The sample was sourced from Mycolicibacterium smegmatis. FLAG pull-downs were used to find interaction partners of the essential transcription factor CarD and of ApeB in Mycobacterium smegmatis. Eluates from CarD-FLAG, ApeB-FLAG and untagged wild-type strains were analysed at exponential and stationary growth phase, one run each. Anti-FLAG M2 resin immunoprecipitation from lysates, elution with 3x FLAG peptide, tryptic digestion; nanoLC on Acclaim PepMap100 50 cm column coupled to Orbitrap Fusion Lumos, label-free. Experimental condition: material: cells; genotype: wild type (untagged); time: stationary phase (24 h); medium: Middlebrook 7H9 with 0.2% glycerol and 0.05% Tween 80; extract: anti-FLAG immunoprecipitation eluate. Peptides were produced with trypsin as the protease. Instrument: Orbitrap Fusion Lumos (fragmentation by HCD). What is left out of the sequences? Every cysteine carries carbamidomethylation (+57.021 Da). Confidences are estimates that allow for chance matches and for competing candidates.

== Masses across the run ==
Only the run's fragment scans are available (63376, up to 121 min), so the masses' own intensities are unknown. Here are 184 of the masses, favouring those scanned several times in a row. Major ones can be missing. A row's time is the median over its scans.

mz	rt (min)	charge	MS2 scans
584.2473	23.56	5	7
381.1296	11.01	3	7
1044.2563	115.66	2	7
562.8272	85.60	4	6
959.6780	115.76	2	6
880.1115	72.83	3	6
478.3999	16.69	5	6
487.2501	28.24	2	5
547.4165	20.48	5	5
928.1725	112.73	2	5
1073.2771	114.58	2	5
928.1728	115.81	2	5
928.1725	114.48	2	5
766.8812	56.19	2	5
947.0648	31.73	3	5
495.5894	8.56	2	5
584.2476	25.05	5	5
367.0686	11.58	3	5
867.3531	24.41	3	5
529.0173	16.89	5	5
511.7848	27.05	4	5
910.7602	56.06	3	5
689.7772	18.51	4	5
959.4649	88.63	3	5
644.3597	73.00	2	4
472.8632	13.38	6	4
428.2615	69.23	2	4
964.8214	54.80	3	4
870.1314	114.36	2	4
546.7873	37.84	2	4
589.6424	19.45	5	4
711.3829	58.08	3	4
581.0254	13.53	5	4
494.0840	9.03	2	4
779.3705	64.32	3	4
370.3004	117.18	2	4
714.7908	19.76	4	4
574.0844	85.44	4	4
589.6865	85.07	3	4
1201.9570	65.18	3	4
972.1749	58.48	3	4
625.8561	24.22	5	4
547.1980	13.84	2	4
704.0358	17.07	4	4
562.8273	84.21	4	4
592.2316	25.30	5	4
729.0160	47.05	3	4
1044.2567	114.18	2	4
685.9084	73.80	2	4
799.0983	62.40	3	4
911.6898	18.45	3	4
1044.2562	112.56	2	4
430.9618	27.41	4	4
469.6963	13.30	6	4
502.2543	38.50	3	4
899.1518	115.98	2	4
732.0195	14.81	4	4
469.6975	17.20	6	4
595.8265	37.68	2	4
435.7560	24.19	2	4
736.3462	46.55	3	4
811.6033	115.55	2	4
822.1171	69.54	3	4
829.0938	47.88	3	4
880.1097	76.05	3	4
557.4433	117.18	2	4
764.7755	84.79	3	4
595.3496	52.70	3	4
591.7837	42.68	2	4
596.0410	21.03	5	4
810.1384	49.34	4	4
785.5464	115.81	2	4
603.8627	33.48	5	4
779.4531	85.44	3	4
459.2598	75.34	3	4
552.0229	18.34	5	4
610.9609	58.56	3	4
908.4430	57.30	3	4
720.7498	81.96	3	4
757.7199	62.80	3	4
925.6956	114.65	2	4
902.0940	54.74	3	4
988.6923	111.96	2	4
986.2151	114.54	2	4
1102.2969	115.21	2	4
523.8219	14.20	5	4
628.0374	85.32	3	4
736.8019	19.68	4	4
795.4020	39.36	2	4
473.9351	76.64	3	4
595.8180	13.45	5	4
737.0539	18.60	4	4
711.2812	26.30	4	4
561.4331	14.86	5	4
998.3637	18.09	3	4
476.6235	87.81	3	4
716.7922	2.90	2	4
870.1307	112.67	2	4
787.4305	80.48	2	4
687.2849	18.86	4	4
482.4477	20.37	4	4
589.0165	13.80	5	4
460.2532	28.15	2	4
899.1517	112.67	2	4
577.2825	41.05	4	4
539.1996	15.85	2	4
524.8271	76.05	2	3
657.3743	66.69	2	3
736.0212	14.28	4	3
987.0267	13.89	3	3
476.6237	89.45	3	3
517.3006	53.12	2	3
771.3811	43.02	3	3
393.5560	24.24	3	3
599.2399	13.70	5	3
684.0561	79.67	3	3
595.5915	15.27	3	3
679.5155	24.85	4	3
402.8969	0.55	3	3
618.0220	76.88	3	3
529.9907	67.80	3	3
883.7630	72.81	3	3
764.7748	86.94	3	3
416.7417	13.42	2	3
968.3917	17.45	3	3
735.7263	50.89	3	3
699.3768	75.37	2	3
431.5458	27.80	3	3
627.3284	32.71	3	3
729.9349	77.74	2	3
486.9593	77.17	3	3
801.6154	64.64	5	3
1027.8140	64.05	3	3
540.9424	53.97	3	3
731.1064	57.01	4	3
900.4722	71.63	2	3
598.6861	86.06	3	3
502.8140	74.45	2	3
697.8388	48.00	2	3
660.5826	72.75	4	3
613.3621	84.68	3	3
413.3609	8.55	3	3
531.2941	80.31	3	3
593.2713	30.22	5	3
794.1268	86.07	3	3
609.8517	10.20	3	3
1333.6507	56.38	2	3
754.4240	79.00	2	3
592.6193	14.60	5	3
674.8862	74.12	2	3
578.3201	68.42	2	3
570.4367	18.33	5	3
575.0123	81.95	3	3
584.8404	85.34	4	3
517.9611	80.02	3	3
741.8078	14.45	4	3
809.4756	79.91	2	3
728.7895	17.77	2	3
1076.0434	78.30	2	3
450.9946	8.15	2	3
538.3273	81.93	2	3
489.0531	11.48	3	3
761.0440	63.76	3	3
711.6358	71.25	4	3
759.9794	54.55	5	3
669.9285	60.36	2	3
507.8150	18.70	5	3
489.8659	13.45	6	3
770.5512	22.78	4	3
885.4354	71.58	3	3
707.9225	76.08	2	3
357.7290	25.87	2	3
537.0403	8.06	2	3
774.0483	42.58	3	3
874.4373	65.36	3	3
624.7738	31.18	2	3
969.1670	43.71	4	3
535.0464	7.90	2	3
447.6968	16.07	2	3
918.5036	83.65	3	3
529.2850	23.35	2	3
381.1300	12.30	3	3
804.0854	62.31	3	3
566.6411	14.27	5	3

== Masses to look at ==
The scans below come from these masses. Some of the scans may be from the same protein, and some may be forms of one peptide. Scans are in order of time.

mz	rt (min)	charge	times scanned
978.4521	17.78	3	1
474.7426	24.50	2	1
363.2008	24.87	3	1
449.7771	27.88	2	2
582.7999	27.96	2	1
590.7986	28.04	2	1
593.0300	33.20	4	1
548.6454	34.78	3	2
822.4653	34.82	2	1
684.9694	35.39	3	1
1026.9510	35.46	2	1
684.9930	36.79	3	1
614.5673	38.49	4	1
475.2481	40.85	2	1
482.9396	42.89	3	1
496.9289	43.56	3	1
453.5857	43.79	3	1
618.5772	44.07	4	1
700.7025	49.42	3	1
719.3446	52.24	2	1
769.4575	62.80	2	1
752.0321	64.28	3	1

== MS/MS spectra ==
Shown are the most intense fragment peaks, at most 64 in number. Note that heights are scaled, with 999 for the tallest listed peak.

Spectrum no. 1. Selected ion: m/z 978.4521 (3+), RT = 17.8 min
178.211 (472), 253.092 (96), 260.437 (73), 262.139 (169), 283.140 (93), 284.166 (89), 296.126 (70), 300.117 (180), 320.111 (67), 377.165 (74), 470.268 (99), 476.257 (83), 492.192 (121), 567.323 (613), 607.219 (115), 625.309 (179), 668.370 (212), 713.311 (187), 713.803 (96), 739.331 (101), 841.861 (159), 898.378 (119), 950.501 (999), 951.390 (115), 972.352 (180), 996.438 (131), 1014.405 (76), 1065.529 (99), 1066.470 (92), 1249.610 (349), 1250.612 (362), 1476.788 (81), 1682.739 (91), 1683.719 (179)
Fragment matches: 470.268 is y4, 567.323 is y5, 284.166 is y5++, 668.370 is y6, 950.501 is y9, 1065.529 is y10, 1249.610 is y12, 625.309 is y12++, 996.438 is b10, 841.861 is b17++, 377.165 is b8-NH3++, 283.140 is int. GQP, 300.117 is int. PSD, 1250.612 is y12 13C
Rank 1: AGEPGSDRPEPTESSGQPSDPGQTPPPTR via the M+2 peak (confidence 0.90)
Source protein: DUF4190 domain-containing protein (MSMEG_3229, A0QXA5)

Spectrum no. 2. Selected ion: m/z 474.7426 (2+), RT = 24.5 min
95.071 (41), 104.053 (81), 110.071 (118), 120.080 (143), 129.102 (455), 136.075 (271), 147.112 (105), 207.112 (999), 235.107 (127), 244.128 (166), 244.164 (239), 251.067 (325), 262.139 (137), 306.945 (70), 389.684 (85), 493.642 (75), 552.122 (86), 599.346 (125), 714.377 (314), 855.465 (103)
Fragment matches: 147.112 is y1, 244.164 is y2, 599.346 is y6, 714.377 is y7, 235.107 is b2, 129.102 is y1-H2O, 207.112 is a2, 120.080 is Imm-F
Rank 1: SFDGLGQPK (confidence 0.90)
Source protein: Trp region conserved hypothetical membrane protein (MSMEG_3218, A0QX94)

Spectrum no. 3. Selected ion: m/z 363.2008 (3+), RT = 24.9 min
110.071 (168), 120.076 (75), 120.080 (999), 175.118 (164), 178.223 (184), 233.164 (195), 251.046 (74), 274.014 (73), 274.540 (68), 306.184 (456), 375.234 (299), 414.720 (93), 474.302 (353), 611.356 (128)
Fragment matches: 175.118 is y1, 375.234 is y3, 474.302 is y4, 611.356 is y5, 306.184 is y5++, 233.164 is a2, 110.071 is Imm-H, 120.080 is Imm-F
Rank 1: FLSEHVLSR (confidence 0.98)
Source protein: Isoniazid inducible gene protein IniA (iniA, I7FE16)

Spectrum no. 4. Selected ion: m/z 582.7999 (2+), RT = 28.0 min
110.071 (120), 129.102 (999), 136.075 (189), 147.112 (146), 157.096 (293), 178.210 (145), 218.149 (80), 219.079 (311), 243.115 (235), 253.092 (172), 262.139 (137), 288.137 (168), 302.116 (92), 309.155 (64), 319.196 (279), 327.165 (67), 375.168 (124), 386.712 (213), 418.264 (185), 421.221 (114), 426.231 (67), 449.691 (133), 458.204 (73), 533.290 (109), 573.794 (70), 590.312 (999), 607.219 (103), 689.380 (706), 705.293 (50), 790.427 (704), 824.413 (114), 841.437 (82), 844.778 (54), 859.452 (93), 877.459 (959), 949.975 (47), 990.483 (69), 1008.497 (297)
Fragment matches: 147.112 is y1, 218.149 is y2, 319.196 is y3, 418.264 is y4, 533.290 is y5, 590.312 is y6, 689.380 is y7, 790.427 is y8, 877.459 is y9, 1008.497 is y10, 157.096 is b2, 288.137 is b3, 375.168 is b4, 386.712 is y8-H2O++, 859.452 is y9-H2O, 990.483 is y10-H2O, 458.204 is b5-H2O, 129.102 is a2, 573.794 is parent-H2O++, 219.079 is int. MS
Rank 1: GVMSTVGDVTAK (confidence 0.99)
Source protein: Trehalose monomycolate transport factor A (ttfA, A0QQF4)

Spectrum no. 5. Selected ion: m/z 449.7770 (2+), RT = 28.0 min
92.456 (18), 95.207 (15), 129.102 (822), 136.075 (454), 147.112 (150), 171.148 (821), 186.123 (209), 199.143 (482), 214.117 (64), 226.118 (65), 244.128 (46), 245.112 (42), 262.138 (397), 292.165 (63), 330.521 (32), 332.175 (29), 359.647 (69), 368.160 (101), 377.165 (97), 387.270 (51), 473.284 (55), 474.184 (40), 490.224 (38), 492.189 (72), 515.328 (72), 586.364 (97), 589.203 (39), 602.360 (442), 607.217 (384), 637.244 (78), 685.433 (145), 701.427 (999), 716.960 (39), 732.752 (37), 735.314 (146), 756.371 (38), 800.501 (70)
Fragment matches: 473.284 is y4, 586.364 is y5, 685.433 is y6, 214.117 is b2, 186.123 is a2
Rank 1: NVVLGQIR (confidence 0.90)
Source protein: Trehalose monomycolate transport factor A (ttfA, A0QQF4)

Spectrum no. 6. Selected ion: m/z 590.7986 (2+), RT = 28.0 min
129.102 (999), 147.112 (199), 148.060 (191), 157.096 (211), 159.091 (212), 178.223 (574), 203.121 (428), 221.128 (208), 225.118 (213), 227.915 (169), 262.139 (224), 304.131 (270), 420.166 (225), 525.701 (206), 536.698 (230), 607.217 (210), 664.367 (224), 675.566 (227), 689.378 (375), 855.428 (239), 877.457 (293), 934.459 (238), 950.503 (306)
Compared with scan 4, this peptide measures about 16.00 Da heavier. Recurring here: that scan's b2, y1, y7 and y9. Shifted by that mass: that scan's b3 to 304.131.
Fragment matches: 147.112 is y1, 689.378 is y7, 877.457 is y9, 157.096 is b2, 304.131 is b3, 129.102 is a2
Rank 1: GVM[Oxidation]STVGDVTAK (confidence 0.90)
Source protein: Trehalose monomycolate transport factor A (ttfA, A0QQF4)

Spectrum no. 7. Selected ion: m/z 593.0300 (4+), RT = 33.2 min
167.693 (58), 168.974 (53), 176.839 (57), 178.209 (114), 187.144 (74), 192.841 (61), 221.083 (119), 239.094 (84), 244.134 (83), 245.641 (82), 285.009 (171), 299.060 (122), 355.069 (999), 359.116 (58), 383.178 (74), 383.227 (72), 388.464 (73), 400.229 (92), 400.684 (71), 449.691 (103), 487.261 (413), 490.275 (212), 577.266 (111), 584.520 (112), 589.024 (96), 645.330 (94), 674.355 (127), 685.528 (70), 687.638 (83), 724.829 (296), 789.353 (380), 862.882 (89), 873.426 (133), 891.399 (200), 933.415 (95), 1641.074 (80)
Fragment matches: 487.261 is y4, 244.134 is y4++, 645.330 is y6, 724.829 is b11++, 789.353 is b12++, 862.882 is b13++, 891.399 is b14++, 933.415 is b15-NH3++
Rank 1: CRVQFEERVEDEFGTPQSR (confidence 0.90)
Source protein: DUF4190 domain-containing protein (MSMEG_3229, A0QXA5)

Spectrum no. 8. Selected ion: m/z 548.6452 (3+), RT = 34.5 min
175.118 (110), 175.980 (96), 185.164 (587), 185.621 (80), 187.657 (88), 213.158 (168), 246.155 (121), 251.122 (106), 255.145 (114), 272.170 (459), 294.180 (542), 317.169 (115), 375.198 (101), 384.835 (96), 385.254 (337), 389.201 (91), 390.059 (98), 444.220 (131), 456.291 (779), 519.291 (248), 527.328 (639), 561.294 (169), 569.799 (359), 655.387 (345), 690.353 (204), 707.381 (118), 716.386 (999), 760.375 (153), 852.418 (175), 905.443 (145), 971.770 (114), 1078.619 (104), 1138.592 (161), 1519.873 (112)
Fragment matches: 175.118 is y1, 272.170 is y2, 385.254 is y3, 456.291 is y4, 527.328 is y5, 655.387 is y6, 1138.592 is y11, 569.799 is y11++, 716.386 is y14++, 213.158 is b2, 255.145 is y2-NH3, 707.381 is y14-H2O++, 185.164 is a2, 294.180 is int. PPV, 519.291 is int. PPVPQ
Rank 1: VLPPVPQNGSQAALPR (confidence 0.99)
Source protein: Trehalose monomycolate transport factor A (ttfA, A0QQF4)

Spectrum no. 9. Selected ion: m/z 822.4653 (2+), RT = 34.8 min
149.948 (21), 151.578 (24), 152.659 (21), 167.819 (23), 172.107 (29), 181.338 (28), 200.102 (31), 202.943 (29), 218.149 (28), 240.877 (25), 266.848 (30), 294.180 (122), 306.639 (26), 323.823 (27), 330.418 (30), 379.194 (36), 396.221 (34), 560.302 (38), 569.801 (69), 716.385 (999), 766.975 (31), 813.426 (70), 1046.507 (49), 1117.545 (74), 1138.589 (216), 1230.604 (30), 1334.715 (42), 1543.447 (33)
The same neutral mass as scan 8, in a different charge state and at about the same time. Shared peaks include scan 8's y11, y11++ and y14++.
Fragment matches: 1138.589 is y11, 569.801 is y11++, 1334.715 is y13, 716.385 is y14++, 172.107 is int. QA-CO, 200.102 is int. QA, 294.180 is int. PPV
Rank 1: VLPPVPQNGSQAALPR (confidence 0.60)
Source protein: Trehalose monomycolate transport factor A (ttfA, A0QQF4), if the peptide is right

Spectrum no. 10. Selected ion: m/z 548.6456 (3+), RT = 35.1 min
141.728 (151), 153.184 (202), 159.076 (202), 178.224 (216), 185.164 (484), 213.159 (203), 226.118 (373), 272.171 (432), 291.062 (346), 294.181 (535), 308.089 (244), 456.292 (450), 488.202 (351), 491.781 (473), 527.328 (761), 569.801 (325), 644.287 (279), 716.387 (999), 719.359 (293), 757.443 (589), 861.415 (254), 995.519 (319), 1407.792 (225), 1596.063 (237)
The same precursor as scan 8. The peaks in common include scan 8's b2, y2, y4, y5, y11++ and y14++.
Fragment matches: 272.171 is y2, 456.292 is y4, 527.328 is y5, 569.801 is y11++, 716.387 is y14++, 213.159 is b2, 185.164 is a2, 226.118 is int. PQ, 294.181 is int. PPV
Rank 1: VLPPVPQNGSQAALPR (confidence 0.90)
Source protein: Trehalose monomycolate transport factor A (ttfA, A0QQF4)

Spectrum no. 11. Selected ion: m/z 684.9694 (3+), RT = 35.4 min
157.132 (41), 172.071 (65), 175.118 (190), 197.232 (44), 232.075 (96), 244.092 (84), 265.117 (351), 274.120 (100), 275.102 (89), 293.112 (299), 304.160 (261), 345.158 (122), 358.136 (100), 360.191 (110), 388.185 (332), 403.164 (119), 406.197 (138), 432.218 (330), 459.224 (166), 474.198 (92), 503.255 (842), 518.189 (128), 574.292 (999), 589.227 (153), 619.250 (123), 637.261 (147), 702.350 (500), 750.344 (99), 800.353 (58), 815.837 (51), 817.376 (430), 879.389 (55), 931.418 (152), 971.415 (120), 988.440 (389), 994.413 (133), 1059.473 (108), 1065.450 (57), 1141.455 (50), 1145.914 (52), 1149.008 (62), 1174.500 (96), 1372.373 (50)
Fragment matches: 175.118 is y1, 304.160 is y2, 432.218 is y3, 503.255 is y4, 574.292 is y5, 702.350 is y6, 817.376 is y7, 931.418 is y8, 988.440 is y9, 1059.473 is y10, 1174.500 is y11, 293.112 is b2, 406.197 is b3, 637.261 is b5, 750.344 is b6, 879.389 is b7, 994.413 is b8, 1065.450 is b9, 800.353 is y7-NH3, 971.415 is y9-NH3, 815.837 is y15-NH3++, 275.102 is b2-H2O, 388.185 is b3-H2O, 459.224 is b4-H2O, 619.250 is b5-H2O, 265.117 is a2, 172.071 is int. GN, 232.075 is int. AC, 244.092 is int. DQ, 274.120 is int. CL, 345.158 is int. IAC, 358.136 is int. NDQ, 403.164 is int. CLE, 474.198 is int. ACLE, 518.189 is int. CLED
Rank 1: EYIACLEDAGNDQAAQER (confidence 0.99)
Source protein: DUF4190 domain-containing protein (MSMEG_3229, A0QXA5)

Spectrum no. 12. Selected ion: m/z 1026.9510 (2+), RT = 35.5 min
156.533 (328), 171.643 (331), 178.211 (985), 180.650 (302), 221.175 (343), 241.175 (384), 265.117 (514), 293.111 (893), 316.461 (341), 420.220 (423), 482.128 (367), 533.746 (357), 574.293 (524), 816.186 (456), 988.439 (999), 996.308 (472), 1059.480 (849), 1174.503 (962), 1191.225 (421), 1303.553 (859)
The same neutral mass as scan 11, at another charge and at about the same time. The peaks in common include scan 11's b2, y5, y9, y10 and y11.
Fragment matches: 574.293 is y5, 988.439 is y9, 1059.480 is y10, 1174.503 is y11, 1303.553 is y12, 293.111 is b2, 265.117 is a2
Rank 1: EYIACLEDAGNDQAAQER (confidence 0.90)
Source protein: DUF4190 domain-containing protein (MSMEG_3229, A0QXA5)

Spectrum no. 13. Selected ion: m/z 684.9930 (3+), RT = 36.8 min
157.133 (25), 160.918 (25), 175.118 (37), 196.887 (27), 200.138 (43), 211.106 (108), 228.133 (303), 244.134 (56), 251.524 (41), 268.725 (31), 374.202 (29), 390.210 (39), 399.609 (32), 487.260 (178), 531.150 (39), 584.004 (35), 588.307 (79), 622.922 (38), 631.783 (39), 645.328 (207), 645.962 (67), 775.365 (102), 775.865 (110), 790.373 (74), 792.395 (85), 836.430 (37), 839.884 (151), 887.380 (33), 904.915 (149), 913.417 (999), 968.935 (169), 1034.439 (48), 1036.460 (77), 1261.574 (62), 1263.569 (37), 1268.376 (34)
Against scan 7, the neutral mass is about 316.13 Da lighter. The peaks in common include that scan's y4, y4++ and y6.
Fragment matches: 175.118 is y1, 390.210 is y3, 487.260 is y4, 244.134 is y4++, 588.307 is y5, 645.328 is y6, 792.395 is y7, 1036.460 is y9, 775.365 is y13++, 839.884 is y14++, 913.417 is y15++, 228.133 is b2, 1261.574 is b10, 968.935 is y16-NH3++, 211.106 is b2-NH3, 200.138 is a2, 775.865 is y13++ 13C
Rank 1: VQFEERVEDEFGTPQSR (confidence 0.99)
Source protein: DUF4190 domain-containing protein (MSMEG_3229, A0QXA5)

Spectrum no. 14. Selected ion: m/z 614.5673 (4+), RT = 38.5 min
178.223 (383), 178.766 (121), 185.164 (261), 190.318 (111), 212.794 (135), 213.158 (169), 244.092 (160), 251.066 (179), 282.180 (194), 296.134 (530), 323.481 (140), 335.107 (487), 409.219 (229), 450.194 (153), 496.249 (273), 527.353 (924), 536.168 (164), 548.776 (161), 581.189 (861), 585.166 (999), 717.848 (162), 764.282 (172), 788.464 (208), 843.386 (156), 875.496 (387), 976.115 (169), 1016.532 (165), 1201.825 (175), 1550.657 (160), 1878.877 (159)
Fragment matches: 527.353 is y5, 788.464 is y7, 875.496 is y8, 296.134 is b3, 409.219 is b4, 496.249 is b5, 717.848 is b13-NH3++, 282.180 is int. PAI
Rank 1: SHAISLNDKELNEESNFPAIVK (confidence 0.90)
Source protein: Isoniazid inducible gene protein IniA (iniA, I7FE16)

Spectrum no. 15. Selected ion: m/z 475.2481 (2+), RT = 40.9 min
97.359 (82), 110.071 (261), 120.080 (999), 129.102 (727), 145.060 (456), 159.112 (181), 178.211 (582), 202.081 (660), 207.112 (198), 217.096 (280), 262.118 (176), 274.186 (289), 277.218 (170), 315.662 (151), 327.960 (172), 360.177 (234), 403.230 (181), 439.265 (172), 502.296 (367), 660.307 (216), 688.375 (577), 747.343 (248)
Fragment matches: 274.186 is y2, 403.230 is y3, 502.296 is y4, 688.375 is y5, 262.118 is b2, 120.080 is Imm-F
Rank 1: FNWVEVR (confidence 0.98)
Source protein: Trp region conserved hypothetical membrane protein (MSMEG_3218, A0QX94)

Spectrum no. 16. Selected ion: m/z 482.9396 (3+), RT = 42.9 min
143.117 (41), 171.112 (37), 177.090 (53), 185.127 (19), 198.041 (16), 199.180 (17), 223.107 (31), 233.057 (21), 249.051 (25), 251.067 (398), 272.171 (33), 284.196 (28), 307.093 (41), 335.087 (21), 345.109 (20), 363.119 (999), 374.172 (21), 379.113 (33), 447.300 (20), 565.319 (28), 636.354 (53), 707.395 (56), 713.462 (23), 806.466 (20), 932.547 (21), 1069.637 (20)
Fragment matches: 272.171 is y2, 565.319 is y5, 636.354 is y6, 707.395 is y7, 806.466 is y8, 171.112 is b2, 284.196 is b3, 143.117 is a2
Rank 1: VALLDEVAAGVHPR (confidence 0.90)
Source protein: Branched-chain amino acid ABC transporter ATP-binding protein (MSMEI_1183, I7G516)

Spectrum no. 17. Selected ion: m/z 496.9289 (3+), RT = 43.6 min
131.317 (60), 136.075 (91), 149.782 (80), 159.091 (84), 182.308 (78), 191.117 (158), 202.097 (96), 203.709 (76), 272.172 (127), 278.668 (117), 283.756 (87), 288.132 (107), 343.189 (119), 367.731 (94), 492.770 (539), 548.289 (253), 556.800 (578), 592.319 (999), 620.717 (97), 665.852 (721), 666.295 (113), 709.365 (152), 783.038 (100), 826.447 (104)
Fragment matches: 272.172 is y2, 278.668 is y5++, 343.189 is y6++, 492.770 is y8++, 556.800 is y9++, 592.319 is y10++, 665.852 is y11++, 709.365 is y12++, 548.289 is y9-NH3++, 288.132 is b3-H2O, 159.091 is Imm-W
Rank 1: ASFAQWIEGARPR (confidence 0.99)
Source protein: 1,4-dihydroxy-2-naphthoate octaprenyltransferase (menA, A0QR52)

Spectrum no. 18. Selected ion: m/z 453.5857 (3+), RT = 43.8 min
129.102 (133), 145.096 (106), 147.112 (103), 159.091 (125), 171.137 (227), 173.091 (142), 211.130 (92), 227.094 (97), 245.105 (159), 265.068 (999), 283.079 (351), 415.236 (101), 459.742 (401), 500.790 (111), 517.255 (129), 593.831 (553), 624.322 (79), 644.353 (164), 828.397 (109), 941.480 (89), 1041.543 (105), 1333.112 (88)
Fragment matches: 147.112 is y1, 500.790 is y8++, 593.831 is y9++, 644.353 is y10++, 173.091 is b2, 129.102 is y1-H2O, 145.096 is a2, 159.091 is Imm-W
Rank 1: ATWDRLEQLVK (confidence 0.90)
Source protein: Conserved transmembrane protein (MSMEI_6060, I7GFI8)

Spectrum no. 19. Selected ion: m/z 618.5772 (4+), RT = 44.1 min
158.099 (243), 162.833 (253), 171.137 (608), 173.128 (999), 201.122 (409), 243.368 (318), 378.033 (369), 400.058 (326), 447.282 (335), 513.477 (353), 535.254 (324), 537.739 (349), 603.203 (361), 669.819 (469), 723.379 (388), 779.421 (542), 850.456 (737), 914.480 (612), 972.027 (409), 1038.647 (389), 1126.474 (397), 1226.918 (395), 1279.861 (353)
Fragment matches: 779.421 is y14++, 850.456 is y16++, 914.480 is y17++, 201.122 is b2, 173.128 is a2
Rank 1: SLNESLQAAIAAAKVEEAERNTR (confidence 0.60)
Source protein: Isoniazid inducible gene protein IniA (iniA, I7FE16), if the peptide is right

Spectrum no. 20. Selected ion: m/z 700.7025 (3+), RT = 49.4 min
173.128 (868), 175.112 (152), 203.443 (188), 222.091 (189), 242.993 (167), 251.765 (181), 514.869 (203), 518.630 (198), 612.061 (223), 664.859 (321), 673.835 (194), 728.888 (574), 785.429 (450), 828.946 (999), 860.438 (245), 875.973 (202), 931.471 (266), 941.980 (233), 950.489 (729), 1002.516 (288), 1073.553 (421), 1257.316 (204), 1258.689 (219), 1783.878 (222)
Fragment matches: 860.438 is y7, 931.471 is y8, 1002.516 is y9, 1073.553 is y10, 664.859 is y13++, 728.888 is y14++, 785.429 is y15++, 828.946 is y16++, 950.489 is y18++, 941.980 is y18-NH3++, 173.128 is a2
Rank 1: SLNESLQAAIAAAKVEEAER (confidence 0.90)
Source protein: Isoniazid inducible gene protein IniA (iniA, I7FE16)

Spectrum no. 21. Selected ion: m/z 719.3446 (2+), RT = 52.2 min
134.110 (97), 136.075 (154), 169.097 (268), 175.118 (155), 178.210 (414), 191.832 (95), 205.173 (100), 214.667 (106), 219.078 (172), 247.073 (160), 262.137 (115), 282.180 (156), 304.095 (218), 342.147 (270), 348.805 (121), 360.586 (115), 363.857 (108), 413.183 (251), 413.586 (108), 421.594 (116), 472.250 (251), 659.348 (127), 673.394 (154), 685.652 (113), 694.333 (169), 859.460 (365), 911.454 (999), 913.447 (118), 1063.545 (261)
Fragment matches: 175.118 is y1, 673.394 is y6, 859.460 is y8, 1063.545 is y10, 247.073 is b2, 304.095 is b3, 219.078 is a2
Rank 1: DMGAGFGELNSLAR (confidence 0.90)
Source protein: Isoniazid inducible gene protein IniA (iniA, I7FE16)

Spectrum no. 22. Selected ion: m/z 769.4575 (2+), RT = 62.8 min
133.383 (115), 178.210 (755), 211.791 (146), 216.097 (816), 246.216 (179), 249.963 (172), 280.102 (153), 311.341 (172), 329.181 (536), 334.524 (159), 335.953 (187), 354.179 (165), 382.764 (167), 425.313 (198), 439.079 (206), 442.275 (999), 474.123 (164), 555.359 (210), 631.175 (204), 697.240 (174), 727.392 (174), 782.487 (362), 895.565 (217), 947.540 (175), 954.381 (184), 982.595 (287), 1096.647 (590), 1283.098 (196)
Fragment matches: 442.275 is y4, 555.359 is y5, 782.487 is y7, 895.565 is y8, 982.595 is y9, 216.097 is b2, 329.181 is b3, 1096.647 is b10
Rank 1: SQLLNSLLNIPVAR (confidence 0.99)
Source protein: Isoniazid inducible gene protein IniA (iniA, I7FE16)

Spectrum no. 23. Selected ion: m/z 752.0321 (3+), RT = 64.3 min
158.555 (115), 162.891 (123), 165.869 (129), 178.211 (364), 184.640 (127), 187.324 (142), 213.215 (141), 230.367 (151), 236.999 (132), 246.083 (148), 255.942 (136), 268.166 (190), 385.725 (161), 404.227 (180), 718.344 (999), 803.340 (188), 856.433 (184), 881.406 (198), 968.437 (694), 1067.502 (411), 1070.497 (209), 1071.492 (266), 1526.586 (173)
Fragment matches: 404.227 is y4, 718.344 is y7, 881.406 is y8, 968.437 is y9, 1067.502 is y10, 803.340 is b8, 1070.497 is b11-H2O, 1071.492 is b11-H2O 13C
Rank 1: VGDDESTVLATVVSYGEQASAR (confidence 0.90)
Source protein: Isoniazid inducible gene protein IniA (iniA, I7FE16)

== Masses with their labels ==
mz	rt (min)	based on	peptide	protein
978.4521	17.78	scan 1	AGEPGSDRPEPTESSGQPSDPGQTPPPTR via the M+2 peak	DUF4190 domain-containing protein (A0QXA5)
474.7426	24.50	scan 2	SFDGLGQPK	Trp region conserved hypothetical membrane protein (A0QX94)
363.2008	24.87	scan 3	FLSEHVLSR	iniA
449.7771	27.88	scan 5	NVVLGQIR	ttfA
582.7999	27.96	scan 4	GVMSTVGDVTAK	ttfA
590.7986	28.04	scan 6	GVM[Oxidation]STVGDVTAK	ttfA
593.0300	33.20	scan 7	CRVQFEERVEDEFGTPQSR	DUF4190 domain-containing protein (A0QXA5)
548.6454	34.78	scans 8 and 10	VLPPVPQNGSQAALPR	ttfA
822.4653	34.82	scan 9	VLPPVPQNGSQAALPR (uncertain)	ttfA, if the peptide is right
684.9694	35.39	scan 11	EYIACLEDAGNDQAAQER	DUF4190 domain-containing protein (A0QXA5)
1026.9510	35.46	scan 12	EYIACLEDAGNDQAAQER	DUF4190 domain-containing protein (A0QXA5)
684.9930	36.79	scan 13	VQFEERVEDEFGTPQSR	DUF4190 domain-containing protein (A0QXA5)
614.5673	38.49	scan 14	SHAISLNDKELNEESNFPAIVK	iniA
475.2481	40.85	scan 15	FNWVEVR	Trp region conserved hypothetical membrane protein (A0QX94)
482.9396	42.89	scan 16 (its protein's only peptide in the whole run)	VALLDEVAAGVHPR	Branched-chain amino acid ABC transporter ATP-binding protein (I7G516) (rests on one peptide)
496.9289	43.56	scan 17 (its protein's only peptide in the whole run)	ASFAQWIEGARPR	menA (rests on one peptide)
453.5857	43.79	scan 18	ATWDRLEQLVK	Conserved transmembrane protein (I7GFI8)
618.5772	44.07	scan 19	SLNESLQAAIAAAKVEEAERNTR (uncertain)	iniA, if the peptide is right
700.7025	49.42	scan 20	SLNESLQAAIAAAKVEEAER	iniA
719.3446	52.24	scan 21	DMGAGFGELNSLAR	iniA
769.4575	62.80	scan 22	SQLLNSLLNIPVAR	iniA
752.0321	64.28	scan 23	VGDDESTVLATVVSYGEQASAR	iniA

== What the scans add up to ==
- Scans 1, 7, 11, 12 and 13: 4 peptides of DUF4190 domain-containing protein (MSMEG_3229, A0QXA5). These scans cover residues 23-51 and 228-264 of its 264 residues.
- Scans 2 and 15: 2 peptides of Trp region conserved hypothetical membrane protein (MSMEG_3218, A0QX94). These scans cover residues 22-37 of its 204 residues.
- Scans 3, 14, 20, 21, 22 and 23: 6 peptides of Isoniazid inducible gene protein IniA (iniA, I7FE16). These scans cover residues 77-112, 263-293, 451-464 and 577-596 of its 629 residues. Scan 19 may belong here too.
- Scans 4, 5, 6, 8 and 10: 3 peptides of Trehalose monomycolate transport factor A (ttfA, A0QQF4). These scans cover residues 59-78 and 198-213 of its 278 residues. Scan 9 may belong here too.